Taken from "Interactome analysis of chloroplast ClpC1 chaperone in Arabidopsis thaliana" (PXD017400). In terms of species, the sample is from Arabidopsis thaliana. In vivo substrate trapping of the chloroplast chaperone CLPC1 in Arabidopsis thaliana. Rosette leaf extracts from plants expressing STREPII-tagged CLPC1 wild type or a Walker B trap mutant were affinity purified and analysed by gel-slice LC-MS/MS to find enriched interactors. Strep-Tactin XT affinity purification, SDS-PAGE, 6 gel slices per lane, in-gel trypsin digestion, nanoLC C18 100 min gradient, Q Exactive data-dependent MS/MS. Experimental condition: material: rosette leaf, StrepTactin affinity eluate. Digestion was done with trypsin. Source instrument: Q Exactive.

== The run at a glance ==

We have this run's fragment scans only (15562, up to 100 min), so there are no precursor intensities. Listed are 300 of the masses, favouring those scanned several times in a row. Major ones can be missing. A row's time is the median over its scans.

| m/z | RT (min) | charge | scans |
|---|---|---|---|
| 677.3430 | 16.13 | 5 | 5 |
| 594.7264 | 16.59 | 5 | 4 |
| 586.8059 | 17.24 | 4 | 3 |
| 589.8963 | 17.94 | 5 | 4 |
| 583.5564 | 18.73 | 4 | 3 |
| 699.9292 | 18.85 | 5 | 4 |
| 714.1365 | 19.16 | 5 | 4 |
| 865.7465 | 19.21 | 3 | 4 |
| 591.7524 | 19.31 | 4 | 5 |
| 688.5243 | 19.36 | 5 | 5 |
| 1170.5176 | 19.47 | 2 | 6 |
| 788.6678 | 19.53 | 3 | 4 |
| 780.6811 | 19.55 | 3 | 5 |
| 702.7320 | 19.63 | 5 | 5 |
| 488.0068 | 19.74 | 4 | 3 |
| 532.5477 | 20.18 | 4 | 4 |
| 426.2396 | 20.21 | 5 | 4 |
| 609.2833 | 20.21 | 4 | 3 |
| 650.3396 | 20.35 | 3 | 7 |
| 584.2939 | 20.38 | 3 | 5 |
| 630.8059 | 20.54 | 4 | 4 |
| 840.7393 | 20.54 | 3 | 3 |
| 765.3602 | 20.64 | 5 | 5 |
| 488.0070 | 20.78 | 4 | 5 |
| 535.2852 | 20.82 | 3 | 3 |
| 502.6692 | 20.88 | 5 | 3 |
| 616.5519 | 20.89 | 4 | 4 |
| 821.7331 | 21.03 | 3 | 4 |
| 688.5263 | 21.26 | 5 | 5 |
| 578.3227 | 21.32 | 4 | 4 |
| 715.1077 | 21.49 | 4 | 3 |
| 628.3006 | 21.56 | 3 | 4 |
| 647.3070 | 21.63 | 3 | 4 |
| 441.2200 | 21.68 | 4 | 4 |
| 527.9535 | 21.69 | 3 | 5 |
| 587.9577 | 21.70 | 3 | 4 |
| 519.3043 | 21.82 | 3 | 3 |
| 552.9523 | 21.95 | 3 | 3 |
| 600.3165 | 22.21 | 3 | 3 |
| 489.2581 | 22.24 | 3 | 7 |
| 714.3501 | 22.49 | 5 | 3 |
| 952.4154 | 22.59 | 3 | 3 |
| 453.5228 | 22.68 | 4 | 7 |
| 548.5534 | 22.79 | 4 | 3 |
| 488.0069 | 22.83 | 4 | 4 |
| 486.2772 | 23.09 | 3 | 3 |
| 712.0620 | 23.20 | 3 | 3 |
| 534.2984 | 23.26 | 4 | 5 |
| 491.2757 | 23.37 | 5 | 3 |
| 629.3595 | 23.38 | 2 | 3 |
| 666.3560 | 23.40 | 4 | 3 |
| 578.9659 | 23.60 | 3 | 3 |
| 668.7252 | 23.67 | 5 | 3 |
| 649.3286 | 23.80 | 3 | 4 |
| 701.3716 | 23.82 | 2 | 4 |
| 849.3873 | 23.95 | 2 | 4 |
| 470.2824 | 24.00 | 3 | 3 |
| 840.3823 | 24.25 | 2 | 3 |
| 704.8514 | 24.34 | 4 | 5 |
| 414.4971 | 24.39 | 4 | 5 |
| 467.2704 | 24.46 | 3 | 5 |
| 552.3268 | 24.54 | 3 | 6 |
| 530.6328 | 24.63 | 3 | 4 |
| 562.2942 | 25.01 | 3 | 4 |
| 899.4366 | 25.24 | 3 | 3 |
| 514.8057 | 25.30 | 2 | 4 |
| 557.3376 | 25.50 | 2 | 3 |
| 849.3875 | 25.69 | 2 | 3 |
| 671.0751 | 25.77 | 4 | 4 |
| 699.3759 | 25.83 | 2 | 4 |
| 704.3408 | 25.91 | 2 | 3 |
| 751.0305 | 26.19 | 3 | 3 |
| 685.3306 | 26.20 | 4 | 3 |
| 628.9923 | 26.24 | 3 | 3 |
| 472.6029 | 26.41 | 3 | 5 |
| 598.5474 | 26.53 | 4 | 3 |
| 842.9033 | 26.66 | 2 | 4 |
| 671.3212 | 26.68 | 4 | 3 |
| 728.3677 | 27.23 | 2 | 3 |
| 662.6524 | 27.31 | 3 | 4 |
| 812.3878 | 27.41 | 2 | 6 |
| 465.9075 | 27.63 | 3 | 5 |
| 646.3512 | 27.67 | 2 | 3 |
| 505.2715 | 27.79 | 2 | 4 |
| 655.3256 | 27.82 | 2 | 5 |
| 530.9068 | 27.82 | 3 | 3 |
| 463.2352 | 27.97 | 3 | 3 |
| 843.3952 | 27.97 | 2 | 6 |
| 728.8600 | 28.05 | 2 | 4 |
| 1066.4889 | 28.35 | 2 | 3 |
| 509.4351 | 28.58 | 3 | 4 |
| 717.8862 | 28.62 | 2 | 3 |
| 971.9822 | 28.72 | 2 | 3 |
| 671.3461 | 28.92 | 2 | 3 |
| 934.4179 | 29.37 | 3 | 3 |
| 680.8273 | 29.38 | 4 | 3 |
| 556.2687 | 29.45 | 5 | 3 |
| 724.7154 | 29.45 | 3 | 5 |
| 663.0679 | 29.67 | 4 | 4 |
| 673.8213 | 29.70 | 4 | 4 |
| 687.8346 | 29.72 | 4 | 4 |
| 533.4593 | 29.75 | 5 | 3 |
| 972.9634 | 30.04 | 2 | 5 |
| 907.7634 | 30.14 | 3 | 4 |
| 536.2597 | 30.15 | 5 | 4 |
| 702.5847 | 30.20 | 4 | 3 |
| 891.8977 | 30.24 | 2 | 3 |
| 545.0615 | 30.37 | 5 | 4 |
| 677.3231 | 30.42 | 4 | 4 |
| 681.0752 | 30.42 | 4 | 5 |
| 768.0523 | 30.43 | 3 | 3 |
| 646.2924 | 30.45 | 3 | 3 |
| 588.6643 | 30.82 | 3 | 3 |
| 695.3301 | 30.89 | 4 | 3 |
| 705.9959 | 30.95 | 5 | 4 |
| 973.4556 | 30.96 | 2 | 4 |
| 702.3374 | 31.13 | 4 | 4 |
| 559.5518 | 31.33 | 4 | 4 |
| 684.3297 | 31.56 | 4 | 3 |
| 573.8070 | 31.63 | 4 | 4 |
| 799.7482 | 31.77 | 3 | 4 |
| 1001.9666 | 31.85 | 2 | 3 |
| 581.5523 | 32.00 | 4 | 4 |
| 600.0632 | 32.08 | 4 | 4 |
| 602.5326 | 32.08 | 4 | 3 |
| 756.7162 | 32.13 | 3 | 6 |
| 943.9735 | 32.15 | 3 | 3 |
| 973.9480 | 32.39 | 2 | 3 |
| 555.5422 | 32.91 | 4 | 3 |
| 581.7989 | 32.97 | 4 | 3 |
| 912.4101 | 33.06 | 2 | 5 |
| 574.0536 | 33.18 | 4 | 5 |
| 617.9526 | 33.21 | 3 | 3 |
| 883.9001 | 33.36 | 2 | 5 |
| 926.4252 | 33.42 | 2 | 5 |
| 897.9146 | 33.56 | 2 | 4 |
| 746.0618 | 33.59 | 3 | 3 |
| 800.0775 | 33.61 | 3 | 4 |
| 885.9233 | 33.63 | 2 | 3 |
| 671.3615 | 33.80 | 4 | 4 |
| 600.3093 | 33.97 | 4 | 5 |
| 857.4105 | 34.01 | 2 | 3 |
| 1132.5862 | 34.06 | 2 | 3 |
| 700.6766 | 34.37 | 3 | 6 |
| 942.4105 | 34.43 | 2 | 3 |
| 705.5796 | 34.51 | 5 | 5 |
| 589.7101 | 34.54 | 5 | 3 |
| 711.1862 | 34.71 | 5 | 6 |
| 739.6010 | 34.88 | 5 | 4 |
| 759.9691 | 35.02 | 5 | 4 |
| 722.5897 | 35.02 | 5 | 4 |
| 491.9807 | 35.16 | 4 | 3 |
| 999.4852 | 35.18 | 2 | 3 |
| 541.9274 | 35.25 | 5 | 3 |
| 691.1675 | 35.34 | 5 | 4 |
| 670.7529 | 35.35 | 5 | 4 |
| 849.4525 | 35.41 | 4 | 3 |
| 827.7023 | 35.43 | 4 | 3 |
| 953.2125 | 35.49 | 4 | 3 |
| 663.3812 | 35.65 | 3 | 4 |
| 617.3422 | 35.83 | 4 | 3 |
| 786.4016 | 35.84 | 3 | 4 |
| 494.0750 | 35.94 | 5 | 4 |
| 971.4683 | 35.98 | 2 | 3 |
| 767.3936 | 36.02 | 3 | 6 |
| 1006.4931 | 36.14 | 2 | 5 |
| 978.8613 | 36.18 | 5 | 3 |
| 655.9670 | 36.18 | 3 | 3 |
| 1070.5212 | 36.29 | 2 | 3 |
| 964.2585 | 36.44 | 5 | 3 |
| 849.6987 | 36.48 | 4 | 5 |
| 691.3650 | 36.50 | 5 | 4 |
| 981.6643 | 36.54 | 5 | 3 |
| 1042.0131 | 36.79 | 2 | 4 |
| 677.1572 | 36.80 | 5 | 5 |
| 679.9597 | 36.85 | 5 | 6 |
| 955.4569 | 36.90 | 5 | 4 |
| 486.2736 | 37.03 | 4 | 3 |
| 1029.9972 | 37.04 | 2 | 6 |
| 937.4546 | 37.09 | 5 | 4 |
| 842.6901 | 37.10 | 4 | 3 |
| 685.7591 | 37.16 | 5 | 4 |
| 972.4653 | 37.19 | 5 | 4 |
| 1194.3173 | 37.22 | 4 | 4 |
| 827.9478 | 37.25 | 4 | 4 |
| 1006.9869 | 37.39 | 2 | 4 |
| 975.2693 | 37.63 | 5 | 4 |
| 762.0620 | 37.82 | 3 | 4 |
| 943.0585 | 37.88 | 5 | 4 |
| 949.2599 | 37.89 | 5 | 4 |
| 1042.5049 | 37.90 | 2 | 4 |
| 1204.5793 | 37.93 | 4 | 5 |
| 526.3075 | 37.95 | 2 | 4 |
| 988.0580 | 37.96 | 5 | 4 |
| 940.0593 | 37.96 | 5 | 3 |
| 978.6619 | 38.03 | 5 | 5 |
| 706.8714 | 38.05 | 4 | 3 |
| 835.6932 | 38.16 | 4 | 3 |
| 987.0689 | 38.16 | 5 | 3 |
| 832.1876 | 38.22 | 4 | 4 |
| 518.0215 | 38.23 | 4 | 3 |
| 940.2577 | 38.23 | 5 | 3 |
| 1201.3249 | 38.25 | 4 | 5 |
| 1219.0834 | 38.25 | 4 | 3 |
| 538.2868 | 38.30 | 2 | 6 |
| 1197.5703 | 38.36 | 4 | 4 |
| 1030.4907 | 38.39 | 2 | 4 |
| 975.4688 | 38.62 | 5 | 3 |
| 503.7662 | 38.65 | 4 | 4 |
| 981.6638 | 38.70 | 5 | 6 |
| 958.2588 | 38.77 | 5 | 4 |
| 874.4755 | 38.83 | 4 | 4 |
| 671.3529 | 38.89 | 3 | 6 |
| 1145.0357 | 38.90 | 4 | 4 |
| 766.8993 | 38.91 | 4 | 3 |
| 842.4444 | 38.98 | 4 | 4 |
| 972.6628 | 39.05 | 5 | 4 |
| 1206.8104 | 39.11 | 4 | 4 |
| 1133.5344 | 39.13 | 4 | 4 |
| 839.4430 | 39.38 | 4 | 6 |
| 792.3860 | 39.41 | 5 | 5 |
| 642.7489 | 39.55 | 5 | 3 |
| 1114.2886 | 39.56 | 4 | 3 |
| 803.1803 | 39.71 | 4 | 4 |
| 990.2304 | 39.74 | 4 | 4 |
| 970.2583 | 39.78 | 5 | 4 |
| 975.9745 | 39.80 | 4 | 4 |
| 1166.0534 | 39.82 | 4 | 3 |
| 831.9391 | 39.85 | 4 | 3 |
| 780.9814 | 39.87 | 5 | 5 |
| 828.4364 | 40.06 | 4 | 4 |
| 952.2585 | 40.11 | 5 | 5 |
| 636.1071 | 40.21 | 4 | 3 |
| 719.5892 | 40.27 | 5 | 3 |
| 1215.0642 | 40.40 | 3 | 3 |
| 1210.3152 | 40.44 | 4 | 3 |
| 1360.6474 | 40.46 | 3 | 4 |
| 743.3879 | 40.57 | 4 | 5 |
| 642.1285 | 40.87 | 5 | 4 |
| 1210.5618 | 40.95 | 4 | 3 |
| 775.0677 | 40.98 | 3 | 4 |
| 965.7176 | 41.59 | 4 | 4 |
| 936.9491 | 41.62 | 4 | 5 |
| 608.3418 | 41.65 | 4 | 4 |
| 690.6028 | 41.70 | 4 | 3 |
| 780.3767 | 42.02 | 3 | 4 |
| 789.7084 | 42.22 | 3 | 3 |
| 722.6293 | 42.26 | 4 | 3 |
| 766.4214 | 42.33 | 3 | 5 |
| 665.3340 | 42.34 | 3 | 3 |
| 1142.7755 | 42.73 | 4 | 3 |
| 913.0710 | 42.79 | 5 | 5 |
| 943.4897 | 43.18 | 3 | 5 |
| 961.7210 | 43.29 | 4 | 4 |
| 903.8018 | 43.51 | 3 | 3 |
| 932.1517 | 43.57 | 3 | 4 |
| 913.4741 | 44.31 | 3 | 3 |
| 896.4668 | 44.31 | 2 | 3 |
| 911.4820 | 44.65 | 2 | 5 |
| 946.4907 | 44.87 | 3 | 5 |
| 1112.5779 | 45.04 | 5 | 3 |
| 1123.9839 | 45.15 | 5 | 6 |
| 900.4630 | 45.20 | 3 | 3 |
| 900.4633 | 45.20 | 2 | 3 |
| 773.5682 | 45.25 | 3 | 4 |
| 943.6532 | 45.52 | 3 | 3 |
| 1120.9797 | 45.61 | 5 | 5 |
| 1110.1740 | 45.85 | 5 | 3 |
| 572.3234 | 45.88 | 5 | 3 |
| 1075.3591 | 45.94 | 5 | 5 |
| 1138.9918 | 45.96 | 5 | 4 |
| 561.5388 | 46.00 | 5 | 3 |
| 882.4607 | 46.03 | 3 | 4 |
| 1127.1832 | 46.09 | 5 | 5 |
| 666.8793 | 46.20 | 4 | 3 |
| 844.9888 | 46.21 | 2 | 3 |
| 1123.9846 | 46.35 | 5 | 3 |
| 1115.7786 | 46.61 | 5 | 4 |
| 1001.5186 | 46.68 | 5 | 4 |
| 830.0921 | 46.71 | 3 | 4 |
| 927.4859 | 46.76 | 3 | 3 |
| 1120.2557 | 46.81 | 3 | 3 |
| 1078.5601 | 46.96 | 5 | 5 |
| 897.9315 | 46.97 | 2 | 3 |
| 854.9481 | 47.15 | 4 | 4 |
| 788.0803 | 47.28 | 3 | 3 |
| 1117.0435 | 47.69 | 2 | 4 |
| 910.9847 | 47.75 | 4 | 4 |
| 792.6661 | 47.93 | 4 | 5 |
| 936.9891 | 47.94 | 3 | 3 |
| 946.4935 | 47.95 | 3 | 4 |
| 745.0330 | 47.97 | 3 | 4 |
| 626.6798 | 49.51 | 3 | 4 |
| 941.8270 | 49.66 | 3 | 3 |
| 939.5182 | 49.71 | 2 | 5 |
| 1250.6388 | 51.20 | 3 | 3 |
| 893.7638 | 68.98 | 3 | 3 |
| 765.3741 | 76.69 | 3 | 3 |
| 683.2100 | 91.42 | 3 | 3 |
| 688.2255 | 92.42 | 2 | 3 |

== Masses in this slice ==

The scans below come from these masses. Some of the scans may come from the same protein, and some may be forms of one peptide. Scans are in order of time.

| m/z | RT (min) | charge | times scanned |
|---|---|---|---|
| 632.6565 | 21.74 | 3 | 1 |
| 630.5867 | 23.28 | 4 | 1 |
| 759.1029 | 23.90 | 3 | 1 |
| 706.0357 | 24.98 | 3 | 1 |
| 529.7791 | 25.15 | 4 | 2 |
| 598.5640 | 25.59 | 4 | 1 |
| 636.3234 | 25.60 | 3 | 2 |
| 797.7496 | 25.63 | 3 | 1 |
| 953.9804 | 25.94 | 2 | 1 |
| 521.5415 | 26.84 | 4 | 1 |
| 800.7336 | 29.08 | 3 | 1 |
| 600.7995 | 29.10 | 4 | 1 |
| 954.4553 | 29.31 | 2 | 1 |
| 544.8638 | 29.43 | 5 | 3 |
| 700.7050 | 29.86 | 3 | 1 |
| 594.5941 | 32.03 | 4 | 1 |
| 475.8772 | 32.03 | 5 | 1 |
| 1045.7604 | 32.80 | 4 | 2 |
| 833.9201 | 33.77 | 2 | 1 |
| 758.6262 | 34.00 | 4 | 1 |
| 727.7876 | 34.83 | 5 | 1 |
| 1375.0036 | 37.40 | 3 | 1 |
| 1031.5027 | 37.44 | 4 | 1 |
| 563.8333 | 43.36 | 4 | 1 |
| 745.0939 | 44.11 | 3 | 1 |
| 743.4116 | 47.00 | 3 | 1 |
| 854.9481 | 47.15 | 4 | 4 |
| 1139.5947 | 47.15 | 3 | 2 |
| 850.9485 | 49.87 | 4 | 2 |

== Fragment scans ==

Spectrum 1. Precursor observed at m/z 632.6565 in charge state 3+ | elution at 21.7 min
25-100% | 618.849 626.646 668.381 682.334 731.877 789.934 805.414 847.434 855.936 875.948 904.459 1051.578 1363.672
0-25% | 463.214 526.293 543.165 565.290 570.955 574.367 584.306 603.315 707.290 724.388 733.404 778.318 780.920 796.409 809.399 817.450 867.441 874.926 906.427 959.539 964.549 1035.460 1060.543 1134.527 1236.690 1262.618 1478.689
Sequence: SGGDNEVGKSGVFRQVMK at M+1
Posterior probability: 0.99
Runners-up: none close
Marked peaks:
mz,ion
526.29,y9++
543.17,b6-NH3
584.31,y16+++
618.85,y11++
626.65,parent-NH3+++
668.38,y12++
724.39,y13-NH3++
780.92,y14-H2O++
789.93,y14++
809.40,b16++
847.43,y15++
867.44,y16-NH3++
874.93,b17++
875.95,y16++
904.46,y17++
964.55,y8
1051.58,y9
1236.69,y11

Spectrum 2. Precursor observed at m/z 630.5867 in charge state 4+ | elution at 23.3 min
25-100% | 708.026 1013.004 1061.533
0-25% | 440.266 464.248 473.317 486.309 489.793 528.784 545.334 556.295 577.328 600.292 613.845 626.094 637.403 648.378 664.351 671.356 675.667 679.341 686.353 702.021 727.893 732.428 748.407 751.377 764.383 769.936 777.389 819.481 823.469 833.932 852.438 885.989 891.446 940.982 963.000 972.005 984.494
Sequence: KVGLPGSVDIVRTDTETSSHPAPR
Posterior probability: 0.99
Runners-up: none close
Marked peaks:
mz,ion
440.27,y4
556.30,y15+++
577.33,y5
626.09,parent-H2O++++
664.35,y6
675.67,y19+++
708.03,y20+++
751.38,y7
769.94,b15++
777.39,y14++
833.93,y15++
852.44,y8
891.45,y16++
940.98,y17++
963.00,b19-H2O++
972.01,b19++
984.49,y18++
1013.00,y19++
1061.53,y20++

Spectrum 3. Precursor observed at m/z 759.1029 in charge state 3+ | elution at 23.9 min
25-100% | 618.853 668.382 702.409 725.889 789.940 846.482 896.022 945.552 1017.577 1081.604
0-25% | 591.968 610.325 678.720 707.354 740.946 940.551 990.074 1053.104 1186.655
Sequence: IGAGSVVLKDVPPRTTAVGNPAR
Posterior probability: 0.90
Runners-up: none close
Marked peaks:
mz,ion
610.33,y12-NH3++
618.85,y12++
668.38,y13++
678.72,y20+++
725.89,y14++
789.94,y15++
846.48,y16++
896.02,y17++
940.55,b10
945.55,y18++
1017.58,y20++
1053.10,y21++
1081.60,y22++

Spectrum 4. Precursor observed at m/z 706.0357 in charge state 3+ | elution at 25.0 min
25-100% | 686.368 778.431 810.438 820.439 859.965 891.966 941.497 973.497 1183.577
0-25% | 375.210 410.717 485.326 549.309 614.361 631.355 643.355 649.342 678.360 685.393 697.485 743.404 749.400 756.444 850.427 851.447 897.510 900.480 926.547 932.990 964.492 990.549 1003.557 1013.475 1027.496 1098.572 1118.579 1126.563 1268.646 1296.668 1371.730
Sequence: GLYYGTRESVGLAAEM(ox)VKR
Posterior probability: 0.99
Runners-up: none close
Marked peaks:
mz,ion
375.21,internal-M(ox)VK
410.72,y7++
549.31,y4
614.36,y5-CH4SO
678.36,y5
749.40,y6
756.44,y7-CH4SO
778.43,y15-CH4SO++
810.44,y15++
820.44,y7
859.97,y16-CH4SO++
891.97,y16++
926.55,y9-CH4SO
941.50,y17-CH4SO++
964.49,y17-H2O++
973.50,y17++
990.55,y9
1027.50,b9
1126.56,b10
1183.58,b11
1296.67,b12

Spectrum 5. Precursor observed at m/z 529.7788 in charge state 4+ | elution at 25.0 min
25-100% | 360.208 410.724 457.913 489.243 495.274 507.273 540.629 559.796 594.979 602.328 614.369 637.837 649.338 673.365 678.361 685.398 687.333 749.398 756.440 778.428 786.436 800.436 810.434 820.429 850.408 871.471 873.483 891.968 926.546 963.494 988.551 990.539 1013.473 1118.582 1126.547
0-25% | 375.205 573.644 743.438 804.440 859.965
Same neutral mass as scan 4, at another charge and at about the same time. The peaks in common include scan 4's b10, y5, y6, y7, y7++, y9, y15++ and y16++.
Sequence: GLYYGTRESVGLAAEM(ox)VKR
Posterior probability: 0.90
Runners-up: none close
Marked peaks:
mz,ion
375.21,y6++
410.72,y7++
540.63,y15+++
594.98,y16+++
614.37,y5-CH4SO
649.34,y17+++
678.36,y5
685.40,y6-CH4SO
749.40,y6
756.44,y7-CH4SO
810.43,y15++
820.43,y7
859.97,y16-CH4SO++
891.97,y16++
926.55,y9-CH4SO
990.54,y9
1126.55,b10
Probably mixed in: AVAHQPISIAIEAGGR, 3+, precursor 530.63. Ions: y5 489.24, b5 507.27, y6 602.33, y7 673.37, b8 804.44, y9 873.48

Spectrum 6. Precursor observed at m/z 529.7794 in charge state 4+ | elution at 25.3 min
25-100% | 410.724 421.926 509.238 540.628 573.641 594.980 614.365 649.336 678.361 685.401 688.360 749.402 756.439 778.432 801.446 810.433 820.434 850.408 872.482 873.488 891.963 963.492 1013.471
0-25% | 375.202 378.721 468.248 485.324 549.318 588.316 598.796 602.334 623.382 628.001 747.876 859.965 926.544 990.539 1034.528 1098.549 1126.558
The same precursor as scan 5 and at about the same time. The peaks in common include scan 5's y7, y7++, y9, y15++, y15+++, y16++, y16+++ and y17+++.
Sequence: GLYYGTRESVGLAAEM(ox)VKR
Posterior probability: 0.90
Runners-up: none close
Marked peaks:
mz,ion
375.20,y6++
378.72,y7-CH4SO++
410.72,y7++
485.32,y4-CH4SO
540.63,y15+++
549.32,y4
594.98,y16+++
614.37,y5-CH4SO
649.34,y17+++
678.36,y5
685.40,y6-CH4SO
749.40,y6
756.44,y7-CH4SO
778.43,y15-CH4SO++
810.43,y15++
820.43,y7
859.97,y16-CH4SO++
891.96,y16++
926.54,y9-CH4SO
990.54,y9
1126.56,b10

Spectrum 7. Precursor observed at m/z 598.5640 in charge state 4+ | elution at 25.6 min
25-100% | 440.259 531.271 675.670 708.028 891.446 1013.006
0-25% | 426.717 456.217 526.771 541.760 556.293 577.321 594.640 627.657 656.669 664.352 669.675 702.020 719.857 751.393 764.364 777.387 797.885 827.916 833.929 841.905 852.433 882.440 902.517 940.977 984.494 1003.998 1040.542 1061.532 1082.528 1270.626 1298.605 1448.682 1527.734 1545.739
Against scan 2, the neutral mass is about 128.09 Da lighter. Recurring here: that scan's y15+++, y16++, y17++, y18++, y19++, y19+++, y20++ and y20+++.
Sequence: VGLPGSVDIVRTDTETSSHPAPR
Posterior probability: 0.99
Runners-up: none close
Marked peaks:
mz,ion
426.72,y8++
440.26,y4
531.27,y20++++
541.76,y10++
556.29,y15+++
577.32,y5
594.64,y16+++
627.66,y17+++
656.67,y18+++
664.35,y6
675.67,y19+++
708.03,y20+++
751.39,y7
777.39,y14++
833.93,y15++
852.43,y8
882.44,y16-H2O++
891.45,y16++
940.98,y17++
984.49,y18++
1004.00,y19-H2O++
1013.01,y19++
1061.53,y20++
1082.53,y10
1298.61,y12

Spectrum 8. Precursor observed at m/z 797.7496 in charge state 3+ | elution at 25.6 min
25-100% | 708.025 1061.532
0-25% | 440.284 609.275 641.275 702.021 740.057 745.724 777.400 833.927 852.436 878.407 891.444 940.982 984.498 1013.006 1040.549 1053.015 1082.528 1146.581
Same neutral mass as scan 7, at another charge and at about the same time. Shared peaks include that scan's y10, y15++, y16++, y17++, y18++, y19++, y20++ and y20+++.
Sequence: VGLPGSVDIVRTDTETSSHPAPR
Posterior probability: 0.90
Runners-up: none close
Marked peaks:
mz,ion
708.03,y20+++
745.72,y21+++
833.93,y15++
852.44,y8
891.44,y16++
940.98,y17++
984.50,y18++
1013.01,y19++
1053.02,y20-NH3++
1061.53,y20++
1082.53,y10
1146.58,y22++

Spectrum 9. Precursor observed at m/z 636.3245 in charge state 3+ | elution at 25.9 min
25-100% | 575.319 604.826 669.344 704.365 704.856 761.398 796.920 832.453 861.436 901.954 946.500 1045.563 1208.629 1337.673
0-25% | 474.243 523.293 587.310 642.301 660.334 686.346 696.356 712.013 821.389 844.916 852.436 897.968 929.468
Sequence: NAEALAEYVNKEGGTNVK
Posterior probability: 0.99
Runners-up: none close
Marked peaks:
mz,ion
523.29,y10++
575.32,y6
604.83,y11++
660.33,y12-H2O++
669.34,y12++
686.35,y7-H2O
696.36,y13-NH3++
704.37,y7
704.86,y13++
761.40,y14++
796.92,y15++
832.45,y8
852.44,y16-H2O++
861.44,y16++
929.47,y9-NH3
946.50,y9
1045.56,y10
1208.63,y11
1337.67,y12

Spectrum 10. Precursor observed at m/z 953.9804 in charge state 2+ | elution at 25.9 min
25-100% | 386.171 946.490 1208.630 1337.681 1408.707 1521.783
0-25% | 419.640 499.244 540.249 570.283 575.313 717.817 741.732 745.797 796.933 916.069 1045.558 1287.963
The same neutral mass as scan 9, at another charge and at about the same time. Shared peaks include scan 9's y6, y9, y10, y11, y12 and y15++.
Sequence: NAEALAEYVNKEGGTNVK
Posterior probability: 0.90
Runners-up: none close
Marked peaks:
mz,ion
386.17,b4
499.24,b5
570.28,b6
575.31,y6
796.93,y15++
946.49,y9
1045.56,y10
1208.63,y11
1337.68,y12
1408.71,y13
1521.78,y14

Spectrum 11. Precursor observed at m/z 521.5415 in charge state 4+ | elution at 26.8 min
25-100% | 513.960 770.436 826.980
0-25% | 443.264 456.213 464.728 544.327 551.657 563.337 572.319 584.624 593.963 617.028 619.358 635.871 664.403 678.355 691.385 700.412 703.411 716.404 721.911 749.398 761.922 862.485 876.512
Sequence: M(ox)SPVLPDNRLQIGKELTR
Posterior probability: 0.90
Runners-up: none close
Marked peaks:
mz,ion
443.26,y11+++
513.96,y13+++
551.66,y14+++
617.03,y16+++
664.40,y11++
703.41,y6
721.91,y12++
761.92,y13-NH3++
770.44,y13++
826.98,y14++
876.51,y15++

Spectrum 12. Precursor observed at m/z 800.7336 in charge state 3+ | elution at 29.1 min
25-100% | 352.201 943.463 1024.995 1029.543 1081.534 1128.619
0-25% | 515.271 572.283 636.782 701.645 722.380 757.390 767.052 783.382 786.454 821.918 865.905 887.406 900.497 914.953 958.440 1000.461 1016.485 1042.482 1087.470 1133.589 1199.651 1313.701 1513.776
Sequence: THLYGWEAENAVENARNQVAK
Posterior probability: 0.99
Runners-up: none close
Marked peaks:
mz,ion
352.20,b3
572.28,b5
636.78,b11++
757.39,y14++
767.05,y20+++
786.45,y7
821.92,y15++
887.41,b7
900.50,y8
914.95,y16++
943.46,y17++
958.44,b8
1016.49,y18-NH3++
1025.00,y18++
1029.54,y9
1042.48,b18++
1081.53,y19++
1128.62,y10
1199.65,y11
1313.70,y12
1513.78,y14

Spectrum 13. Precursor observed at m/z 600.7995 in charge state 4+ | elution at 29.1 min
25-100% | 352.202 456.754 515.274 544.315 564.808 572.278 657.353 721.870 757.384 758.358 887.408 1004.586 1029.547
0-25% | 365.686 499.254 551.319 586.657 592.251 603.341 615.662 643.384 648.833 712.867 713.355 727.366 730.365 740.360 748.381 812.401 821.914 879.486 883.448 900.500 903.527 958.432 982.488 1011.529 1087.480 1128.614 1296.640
The same neutral mass as scan 12, at another charge and at about the same time. Shared peaks include that scan's b5, b7, b8, y8, y9, y10, y14++ and y15++.
Sequence: THLYGWEAENAVENARNQVAK
Posterior probability: 0.90
Runners-up: none close
Marked peaks:
mz,ion
352.20,b3
515.27,y9++
564.81,y10++
572.28,b5
592.25,b10-H2O++
648.83,y12-NH3++
657.35,y12++
712.87,y13-H2O++
713.36,y13-NH3++
721.87,y13++
730.37,a6
740.36,b6-H2O
748.38,y14-H2O++
757.38,y14++
758.36,b6
821.91,y15++
887.41,b7
900.50,y8
958.43,b8
1011.53,y9-H2O
1029.55,y9
1087.48,b9
1128.61,y10
1296.64,y12-NH3

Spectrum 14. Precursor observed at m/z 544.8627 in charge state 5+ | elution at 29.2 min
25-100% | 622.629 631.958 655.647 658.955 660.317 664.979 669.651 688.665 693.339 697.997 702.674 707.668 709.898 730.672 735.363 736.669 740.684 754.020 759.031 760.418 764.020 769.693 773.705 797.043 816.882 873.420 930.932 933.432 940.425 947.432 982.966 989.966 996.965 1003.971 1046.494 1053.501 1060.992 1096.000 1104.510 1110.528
Sequence: unknown

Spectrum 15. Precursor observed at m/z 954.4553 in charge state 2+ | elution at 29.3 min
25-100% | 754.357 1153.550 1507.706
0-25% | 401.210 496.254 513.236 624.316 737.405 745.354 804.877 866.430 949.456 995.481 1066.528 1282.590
Sequence: VAETPQESAEEIQSYAR
Posterior probability: 0.99
Runners-up: none close
Marked peaks:
mz,ion
401.21,b4
496.25,y4
624.32,y5
737.41,y6
745.35,y13-H2O++
754.36,y13++
804.88,y14++
866.43,y7
995.48,y8
1066.53,y9
1153.55,y10
1282.59,y11
1507.71,y13

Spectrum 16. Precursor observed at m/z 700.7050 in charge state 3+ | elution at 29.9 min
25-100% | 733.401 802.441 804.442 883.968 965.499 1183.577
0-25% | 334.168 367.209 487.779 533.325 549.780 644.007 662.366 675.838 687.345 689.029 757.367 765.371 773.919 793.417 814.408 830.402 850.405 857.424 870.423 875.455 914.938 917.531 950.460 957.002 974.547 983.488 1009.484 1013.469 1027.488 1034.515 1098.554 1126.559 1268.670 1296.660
Against scan 4, this peptide measures about 15.99 Da lighter. Recurring here: that scan's b9, b10, b11 and b12. Shifted by that mass: that scan's y4 to 533.33, y5 to 662.37, y6 to 733.40, y7 to 804.44, y9 to 974.55.
Sequence: GLYYGTRESVGLAAEMVKR
Posterior probability: 0.99
Runners-up: none close
Marked peaks:
mz,ion
367.21,y6++
487.78,y9++
533.33,y4
644.01,y17+++
662.37,y5
675.84,b13-NH3++
733.40,y6
773.92,y14++
802.44,y15++
804.44,y7
875.46,y16-NH3++
883.97,y16++
917.53,y8
965.50,y17++
974.55,y9
1009.48,b9-H2O
1027.49,b9
1098.55,a10
1126.56,b10
1183.58,b11
1268.67,a12
1296.66,b12

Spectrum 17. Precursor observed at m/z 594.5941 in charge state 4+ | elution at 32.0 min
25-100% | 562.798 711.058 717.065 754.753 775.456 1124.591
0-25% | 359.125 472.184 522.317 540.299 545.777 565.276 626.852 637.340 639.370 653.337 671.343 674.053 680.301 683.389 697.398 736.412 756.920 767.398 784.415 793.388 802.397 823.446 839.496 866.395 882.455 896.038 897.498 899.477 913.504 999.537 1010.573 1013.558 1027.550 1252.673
Sequence: ILEDNLKAIIKPQYVDHIPR
Posterior probability: 0.99
Runners-up: none close
Marked peaks:
mz,ion
522.32,y4
562.80,y9++
626.85,y10++
637.34,y5
674.05,y17+++
683.39,y11++
717.07,y18+++
736.41,y6
754.75,y19+++
775.46,y13++
839.50,y14++
882.46,y7-NH3
896.04,y15++
897.50,b8
899.48,y7
1027.55,y8
1124.59,y9
1252.67,y10

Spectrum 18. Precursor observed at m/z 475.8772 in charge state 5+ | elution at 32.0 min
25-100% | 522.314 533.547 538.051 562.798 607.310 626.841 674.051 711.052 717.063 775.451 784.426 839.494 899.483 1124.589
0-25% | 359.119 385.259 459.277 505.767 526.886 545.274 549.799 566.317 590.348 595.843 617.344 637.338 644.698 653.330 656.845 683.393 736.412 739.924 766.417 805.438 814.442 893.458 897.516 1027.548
Same neutral mass as scan 17, in a different charge state and at about the same time. Shared peaks include that scan's y9, y9++, y10++, y11++, y13++, y14++, y17+++ and y18+++.
Sequence: ILEDNLKAIIKPQYVDHIPR
Posterior probability: 0.99
Runners-up: none close
Marked peaks:
mz,ion
359.12,internal-EDN
385.26,y3
522.31,y4
562.80,y9++
626.84,y10++
637.34,y5
674.05,y17+++
683.39,y11++
717.06,y18+++
736.41,y6
739.92,y12++
775.45,y13++
839.49,y14++
897.52,b8
899.48,y7
1027.55,y8
1124.59,y9

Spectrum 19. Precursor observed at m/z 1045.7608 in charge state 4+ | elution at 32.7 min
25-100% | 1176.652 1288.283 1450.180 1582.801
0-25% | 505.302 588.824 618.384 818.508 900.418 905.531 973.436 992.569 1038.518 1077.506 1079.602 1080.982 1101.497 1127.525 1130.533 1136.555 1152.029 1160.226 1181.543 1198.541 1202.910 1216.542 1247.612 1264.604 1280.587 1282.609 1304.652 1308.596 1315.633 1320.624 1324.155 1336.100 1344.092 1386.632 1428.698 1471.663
Sequence: no confident match

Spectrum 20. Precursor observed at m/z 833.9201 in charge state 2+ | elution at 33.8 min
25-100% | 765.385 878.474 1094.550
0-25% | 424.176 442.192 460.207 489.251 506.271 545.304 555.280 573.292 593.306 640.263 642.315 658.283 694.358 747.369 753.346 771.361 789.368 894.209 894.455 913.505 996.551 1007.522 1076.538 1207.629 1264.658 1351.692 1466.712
Sequence: SLDSGISEIATSPSFR
Posterior probability: 0.99
Runners-up: none close
Marked peaks:
mz,ion
442.19,b5-H2O
460.21,b5
489.25,y4-NH3
506.27,y4
555.28,b6-H2O
573.29,b6
593.31,y5
642.32,b7-H2O
694.36,y6
747.37,y7-H2O
765.39,y7
771.36,b8-H2O
789.37,b8
878.47,y8
1007.52,y9
1076.54,y10-H2O
1094.55,y10
1207.63,y11
1264.66,y12
1351.69,y13
1466.71,y14

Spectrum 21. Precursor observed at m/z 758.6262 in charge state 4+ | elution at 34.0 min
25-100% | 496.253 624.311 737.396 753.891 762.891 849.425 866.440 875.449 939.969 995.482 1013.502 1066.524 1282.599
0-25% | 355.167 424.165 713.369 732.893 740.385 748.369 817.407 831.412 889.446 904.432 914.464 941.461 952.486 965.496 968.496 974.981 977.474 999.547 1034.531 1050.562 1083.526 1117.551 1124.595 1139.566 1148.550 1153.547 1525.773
Compared with scan 15, this peptide measures about 1123.58 Da heavier. Recurring here: scan 15's y4, y5, y6, y7, y8, y9, y10 and y11.
Sequence: FRDESLTFKVAETPQESAEEIQSYAR
Posterior probability: 0.90
Runners-up: none close
Marked peaks:
mz,ion
496.25,y4
624.31,y5
737.40,y6
748.37,b6
753.89,b13-H2O++
762.89,b13++
831.41,b7-H2O
849.43,b7
866.44,y7
875.45,b15++
939.97,b16++
974.98,b17-NH3++
977.47,y8-H2O
995.48,y8
1066.52,y9
1083.53,b19++
1153.55,y10
1282.60,y11

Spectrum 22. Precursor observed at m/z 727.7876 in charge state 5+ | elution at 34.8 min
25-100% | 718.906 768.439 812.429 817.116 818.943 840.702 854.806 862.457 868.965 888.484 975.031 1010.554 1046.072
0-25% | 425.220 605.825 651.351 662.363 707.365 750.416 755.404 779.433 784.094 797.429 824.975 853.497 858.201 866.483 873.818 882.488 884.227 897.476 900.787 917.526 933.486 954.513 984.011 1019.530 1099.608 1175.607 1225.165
Sequence: TSSSSADRPQTLANKAADQGLVILQSPTVGYFRR
Posterior probability: 0.90
Runners-up: none close
Marked peaks:
mz,ion
605.83,y10++
662.36,y11++
718.91,y12++
768.44,y13++
797.43,y6
824.98,y14++
853.50,y15++
917.53,y16++
975.03,y17++
1010.55,y18++
1046.07,y19++

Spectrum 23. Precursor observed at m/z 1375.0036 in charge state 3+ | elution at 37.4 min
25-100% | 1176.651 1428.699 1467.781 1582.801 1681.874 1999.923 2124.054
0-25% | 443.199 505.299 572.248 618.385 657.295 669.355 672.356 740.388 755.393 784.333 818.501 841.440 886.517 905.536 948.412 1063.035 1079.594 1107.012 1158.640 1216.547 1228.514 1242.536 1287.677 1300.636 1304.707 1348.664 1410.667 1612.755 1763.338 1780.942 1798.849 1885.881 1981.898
Sequence: LVAGEQAATSEKDQPSWSNPDMVVDYQPSSSSLITIGSK
Posterior probability: 0.99
Runners-up: none close
Marked peaks:
mz,ion
443.20,internal-PDMV
505.30,y5
572.25,internal-PSWSN
618.39,y6
657.30,internal-PDMVVD
669.36,b7
740.39,b8
818.50,y8
841.44,b9
905.54,y9
1079.59,y11
1158.64,y12-H2O
1176.65,y12
1287.68,y13-NH3
1300.64,b13
1304.71,y13
1410.67,b14-H2O
1428.70,b14
1467.78,y14
1582.80,y15
1612.76,b16
1681.87,y16
1763.34,y33++
1780.94,y17
1798.85,b17
1885.88,b18
1981.90,b19-H2O
1999.92,b19
2124.05,y20

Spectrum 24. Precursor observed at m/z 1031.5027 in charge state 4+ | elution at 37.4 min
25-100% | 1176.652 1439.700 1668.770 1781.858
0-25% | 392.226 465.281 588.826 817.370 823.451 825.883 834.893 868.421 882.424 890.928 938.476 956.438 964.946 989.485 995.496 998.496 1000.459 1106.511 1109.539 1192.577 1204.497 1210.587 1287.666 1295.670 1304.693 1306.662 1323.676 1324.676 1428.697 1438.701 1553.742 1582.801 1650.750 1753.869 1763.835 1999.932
The same neutral mass as scan 23, in a different charge state and at about the same time. The peaks in common include scan 23's b14, b19, y12, y13 and y15.
Sequence: LVAGEQAATSEKDQPSWSNPDMVVDYQPSSSSLITIGSK
Posterior probability: 0.60
Runners-up: none of these, 0.40
Marked peaks:
mz,ion
588.83,y12++
890.93,b17-H2O++
1000.46,b19++
1106.51,b21++
1176.65,y12
1287.67,y13-NH3
1304.69,y13
1428.70,b14
1582.80,y15
1781.86,b17-NH3
1999.93,b19

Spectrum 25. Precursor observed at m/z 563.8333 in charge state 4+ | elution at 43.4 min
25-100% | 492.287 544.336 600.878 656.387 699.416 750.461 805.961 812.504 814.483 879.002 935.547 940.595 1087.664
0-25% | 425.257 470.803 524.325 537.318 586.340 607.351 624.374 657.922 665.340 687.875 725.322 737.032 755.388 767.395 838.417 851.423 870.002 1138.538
Sequence: ALTPLEQGEILFKILGREPK
Posterior probability: 0.99
Runners-up: none close
Marked peaks:
mz,ion
470.80,y8++
544.34,y9++
586.34,y5
600.88,y10++
607.35,b6-H2O
656.39,y17+++
699.42,y6
750.46,y13++
805.96,y14-NH3++
812.50,y7
814.48,y14++
870.00,y15-H2O++
879.00,y15++
935.55,y16++
940.60,y8
1087.66,y9

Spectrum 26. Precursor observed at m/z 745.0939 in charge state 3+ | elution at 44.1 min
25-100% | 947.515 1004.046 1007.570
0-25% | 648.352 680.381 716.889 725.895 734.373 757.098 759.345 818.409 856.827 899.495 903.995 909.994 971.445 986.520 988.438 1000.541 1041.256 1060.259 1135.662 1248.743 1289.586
Sequence: LLISSVEDQLKPALFYLQR
Posterior probability: 0.90
Runners-up: none close
Marked peaks:
mz,ion
680.38,y11-NH3++
904.00,y15++
947.52,y16++
1004.05,y17++
1007.57,y8
1135.66,y9
1248.74,y10

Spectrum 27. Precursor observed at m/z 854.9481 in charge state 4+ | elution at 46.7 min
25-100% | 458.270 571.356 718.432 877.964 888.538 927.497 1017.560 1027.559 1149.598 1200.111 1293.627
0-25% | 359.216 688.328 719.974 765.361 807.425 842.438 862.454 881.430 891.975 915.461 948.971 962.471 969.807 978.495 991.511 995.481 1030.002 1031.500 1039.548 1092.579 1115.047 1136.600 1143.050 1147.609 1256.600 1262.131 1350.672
Sequence: STILDM(ox)AGTFSDKRLFFGGPLEEGLFLVSPR
Posterior probability: 0.60
Runners-up: none of these, 0.40
Marked peaks:
mz,ion
458.27,y4
571.36,y5
718.43,y6
888.54,y8
1017.56,y9
1256.60,b23-NH3++
1293.63,b24++

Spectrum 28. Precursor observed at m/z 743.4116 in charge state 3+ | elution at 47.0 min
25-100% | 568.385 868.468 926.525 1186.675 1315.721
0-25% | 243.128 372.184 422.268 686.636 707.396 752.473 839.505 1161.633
Sequence: VTELEELVEFLSSPSPPVKK
Posterior probability: 0.90
Runners-up: none close
Marked peaks:
mz,ion
568.39,y5
752.47,y7
839.51,y8
926.53,y9
1186.68,y11
1315.72,y12

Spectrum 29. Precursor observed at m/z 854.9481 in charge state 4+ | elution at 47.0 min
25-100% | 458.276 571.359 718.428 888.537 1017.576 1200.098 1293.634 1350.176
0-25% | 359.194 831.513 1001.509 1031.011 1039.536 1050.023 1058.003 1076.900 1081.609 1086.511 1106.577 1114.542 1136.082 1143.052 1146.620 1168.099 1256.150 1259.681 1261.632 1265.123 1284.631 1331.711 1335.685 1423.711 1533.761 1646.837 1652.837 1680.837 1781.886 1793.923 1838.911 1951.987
Sequence: STILDM(ox)AGTFSDKRLFFGGPLEEGLFLVSPR
Posterior probability: 0.90
Runners-up: none close
Marked peaks:
mz,ion
458.28,y4
571.36,y5
718.43,y6
831.51,y7
888.54,y8
1001.51,y27+++
1017.58,y9
1031.01,b19++
1076.90,y29+++
1081.61,y19++
1136.08,b21++
1146.62,y10
1265.12,b23++
1284.63,b24-H2O++
1293.63,b24++
1350.18,b25++
1423.71,b26++
1652.84,b15
1781.89,b16-H2O

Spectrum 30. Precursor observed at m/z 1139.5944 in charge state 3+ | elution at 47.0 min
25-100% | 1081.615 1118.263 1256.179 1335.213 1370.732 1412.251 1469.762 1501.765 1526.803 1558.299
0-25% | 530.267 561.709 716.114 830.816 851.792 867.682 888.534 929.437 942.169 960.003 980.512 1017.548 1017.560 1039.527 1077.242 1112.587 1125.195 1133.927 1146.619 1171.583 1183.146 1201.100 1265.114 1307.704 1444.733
The same neutral mass as scan 29, at another charge and at about the same time. Shared peaks include that scan's b23++, y8, y10 and y19++.
Sequence: STILDM(ox)AGTFSDKRLFFGGPLEEGLFLVSPR
Posterior probability: 0.90
Runners-up: none close
Marked peaks:
mz,ion
888.53,y8
1081.62,y19++
1118.26,parent-CH4SO+++
1133.93,parent-NH3+++
1146.62,y10
1256.18,y22++
1265.11,b23++
1335.21,y24++
1370.73,y25++
1469.76,y27-CH4SO++
1501.77,y27++
1558.30,y28++

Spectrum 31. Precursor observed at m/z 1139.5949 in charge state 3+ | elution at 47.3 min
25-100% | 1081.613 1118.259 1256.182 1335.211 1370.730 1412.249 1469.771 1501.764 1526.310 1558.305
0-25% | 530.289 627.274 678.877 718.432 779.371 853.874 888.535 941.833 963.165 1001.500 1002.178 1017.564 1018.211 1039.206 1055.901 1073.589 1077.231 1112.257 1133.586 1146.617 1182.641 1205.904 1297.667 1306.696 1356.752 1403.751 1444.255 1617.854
The same neutral mass as scan 29, at another charge and at about the same time. The peaks in common include that scan's y6, y8, y9, y10 and y19++.
Sequence: STILDM(ox)AGTFSDKRLFFGGPLEEGLFLVSPR
Posterior probability: 0.99
Runners-up: none close
Marked peaks:
mz,ion
530.29,b5
678.88,y12++
718.43,y6
888.54,y8
1017.56,y9
1039.21,y28+++
1081.61,y19++
1118.26,parent-CH4SO+++
1133.59,parent-H2O+++
1146.62,y10
1182.64,y21++
1256.18,y22++
1306.70,y23++
1335.21,y24++
1356.75,y12
1370.73,y25++
1412.25,y26-CH4SO++
1444.26,y26++
1469.77,y27-CH4SO++
1501.76,y27++
1526.31,y28-CH4SO++
1558.31,y28++
1617.85,y15

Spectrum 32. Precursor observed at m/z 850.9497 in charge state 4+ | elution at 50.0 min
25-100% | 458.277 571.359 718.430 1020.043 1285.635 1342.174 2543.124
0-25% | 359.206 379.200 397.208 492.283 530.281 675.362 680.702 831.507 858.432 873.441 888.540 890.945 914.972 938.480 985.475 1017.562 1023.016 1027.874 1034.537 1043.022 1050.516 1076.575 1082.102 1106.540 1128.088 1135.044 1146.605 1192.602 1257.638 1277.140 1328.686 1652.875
Relative to scan 31, the neutral mass is about 15.99 Da lighter. Recurring here: that scan's b5, y6, y8, y9 and y10.
Sequence: STILDMAGTFSDKRLFFGGPLEEGLFLVSPR
Posterior probability: 0.90
Runners-up: none close
Marked peaks:
mz,ion
359.21,y3
397.21,internal-GPLE
458.28,y4
530.28,b5
571.36,y5
718.43,y6
831.51,y7
888.54,y8
1017.56,y9
1023.02,b19++
1106.54,b11-H2O
1128.09,b21++
1146.61,y10
1192.60,b22++
1277.14,b24-NH3++
1285.64,b24++
1342.17,b25++

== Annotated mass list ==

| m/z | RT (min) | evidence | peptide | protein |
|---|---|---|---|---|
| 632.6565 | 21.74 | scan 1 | SGGDNEVGKSGVFRQVMK at M+1 | hypothetical protein (A0A384KBC8) |
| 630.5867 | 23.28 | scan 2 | KVGLPGSVDIVRTDTETSSHPAPR | FATB |
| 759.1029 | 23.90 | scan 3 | IGAGSVVLKDVPPRTTAVGNPAR | SAT3 |
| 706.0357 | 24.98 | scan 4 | GLYYGTRESVGLAAEM(ox)VKR | hypothetical protein (A0A384KBC8) |
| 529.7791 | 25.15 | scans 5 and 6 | GLYYGTRESVGLAAEM(ox)VKR | hypothetical protein (A0A384KBC8) |
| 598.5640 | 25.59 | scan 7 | VGLPGSVDIVRTDTETSSHPAPR | FATB |
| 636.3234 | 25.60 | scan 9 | NAEALAEYVNKEGGTNVK | PDIL2-1 |
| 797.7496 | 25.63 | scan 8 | VGLPGSVDIVRTDTETSSHPAPR | FATB |
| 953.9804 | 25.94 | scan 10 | NAEALAEYVNKEGGTNVK | PDIL2-1 |
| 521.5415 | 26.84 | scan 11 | M(ox)SPVLPDNRLQIGKELTR | FTSZ2-1 |
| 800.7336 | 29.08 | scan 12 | THLYGWEAENAVENARNQVAK | NIFS1 |
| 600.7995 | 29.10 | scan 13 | THLYGWEAENAVENARNQVAK | NIFS1 |
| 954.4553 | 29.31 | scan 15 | VAETPQESAEEIQSYAR | ABCE2 |
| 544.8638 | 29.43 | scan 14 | unknown | - |
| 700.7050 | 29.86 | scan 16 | GLYYGTRESVGLAAEMVKR | hypothetical protein (A0A384KBC8) |
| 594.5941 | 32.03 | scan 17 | ILEDNLKAIIKPQYVDHIPR | ABCE2 |
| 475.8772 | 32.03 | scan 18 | ILEDNLKAIIKPQYVDHIPR | ABCE2 |
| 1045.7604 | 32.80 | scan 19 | unknown | - |
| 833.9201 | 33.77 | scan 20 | SLDSGISEIATSPSFR | DVR |
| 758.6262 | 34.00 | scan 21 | FRDESLTFKVAETPQESAEEIQSYAR | ABCE2 |
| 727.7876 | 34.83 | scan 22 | TSSSSADRPQTLANKAADQGLVILQSPTVGYFRR | BLP1 |
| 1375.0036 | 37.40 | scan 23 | LVAGEQAATSEKDQPSWSNPDMVVDYQPSSSSLITIGSK | hypothetical protein (A0A384KBC8) |
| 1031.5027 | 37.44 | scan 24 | LVAGEQAATSEKDQPSWSNPDMVVDYQPSSSSLITIGSK (uncertain) | hypothetical protein (A0A384KBC8), if the peptide is right |
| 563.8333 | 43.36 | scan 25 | ALTPLEQGEILFKILGREPK | DVR |
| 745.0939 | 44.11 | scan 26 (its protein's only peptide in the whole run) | LLISSVEDQLKPALFYLQR | hypothetical protein (A0A178VQZ0) (rests on one peptide) |
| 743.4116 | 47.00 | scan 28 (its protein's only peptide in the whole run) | VTELEELVEFLSSPSPPVKK | Protein HGH1 homolog (F4HUI7) (rests on one peptide) |
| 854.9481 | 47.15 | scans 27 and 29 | STILDM(ox)AGTFSDKRLFFGGPLEEGLFLVSPR | hypothetical protein (A0A384KBC8) |
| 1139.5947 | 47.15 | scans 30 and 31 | STILDM(ox)AGTFSDKRLFFGGPLEEGLFLVSPR | hypothetical protein (A0A384KBC8) |
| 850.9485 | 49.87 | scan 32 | STILDMAGTFSDKRLFFGGPLEEGLFLVSPR | hypothetical protein (A0A384KBC8) |

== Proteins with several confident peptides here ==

- Scans 1, 4, 5, 6, 16, 23, 29, 30, 31 and 32: 4 peptides of hypothetical protein (At3g29240, A0A384KBC8). These scans cover residues 85-123 and 182-249 of its 317 residues. Scans 24 and 27 may belong here too.
- Scans 2, 7 and 8: 2 peptides of Palmitoyl-acyl carrier protein thioesterase, chloroplastic (FATB, Q9SJE2). These scans cover residues 60-83 of its 412 residues.
- Scans 15, 17, 18 and 21: 3 peptides of ABC transporter E family member 2 (ABCE2, Q8LPJ4). These scans cover residues 159-178 and 324-349 of its 605 residues.
- Scans 20 and 25: 2 peptides of Divinyl chlorophyllide a 8-vinyl-reductase, chloroplastic (DVR, Q1H537). These scans cover residues 62-77 and 309-328 of its 417 residues.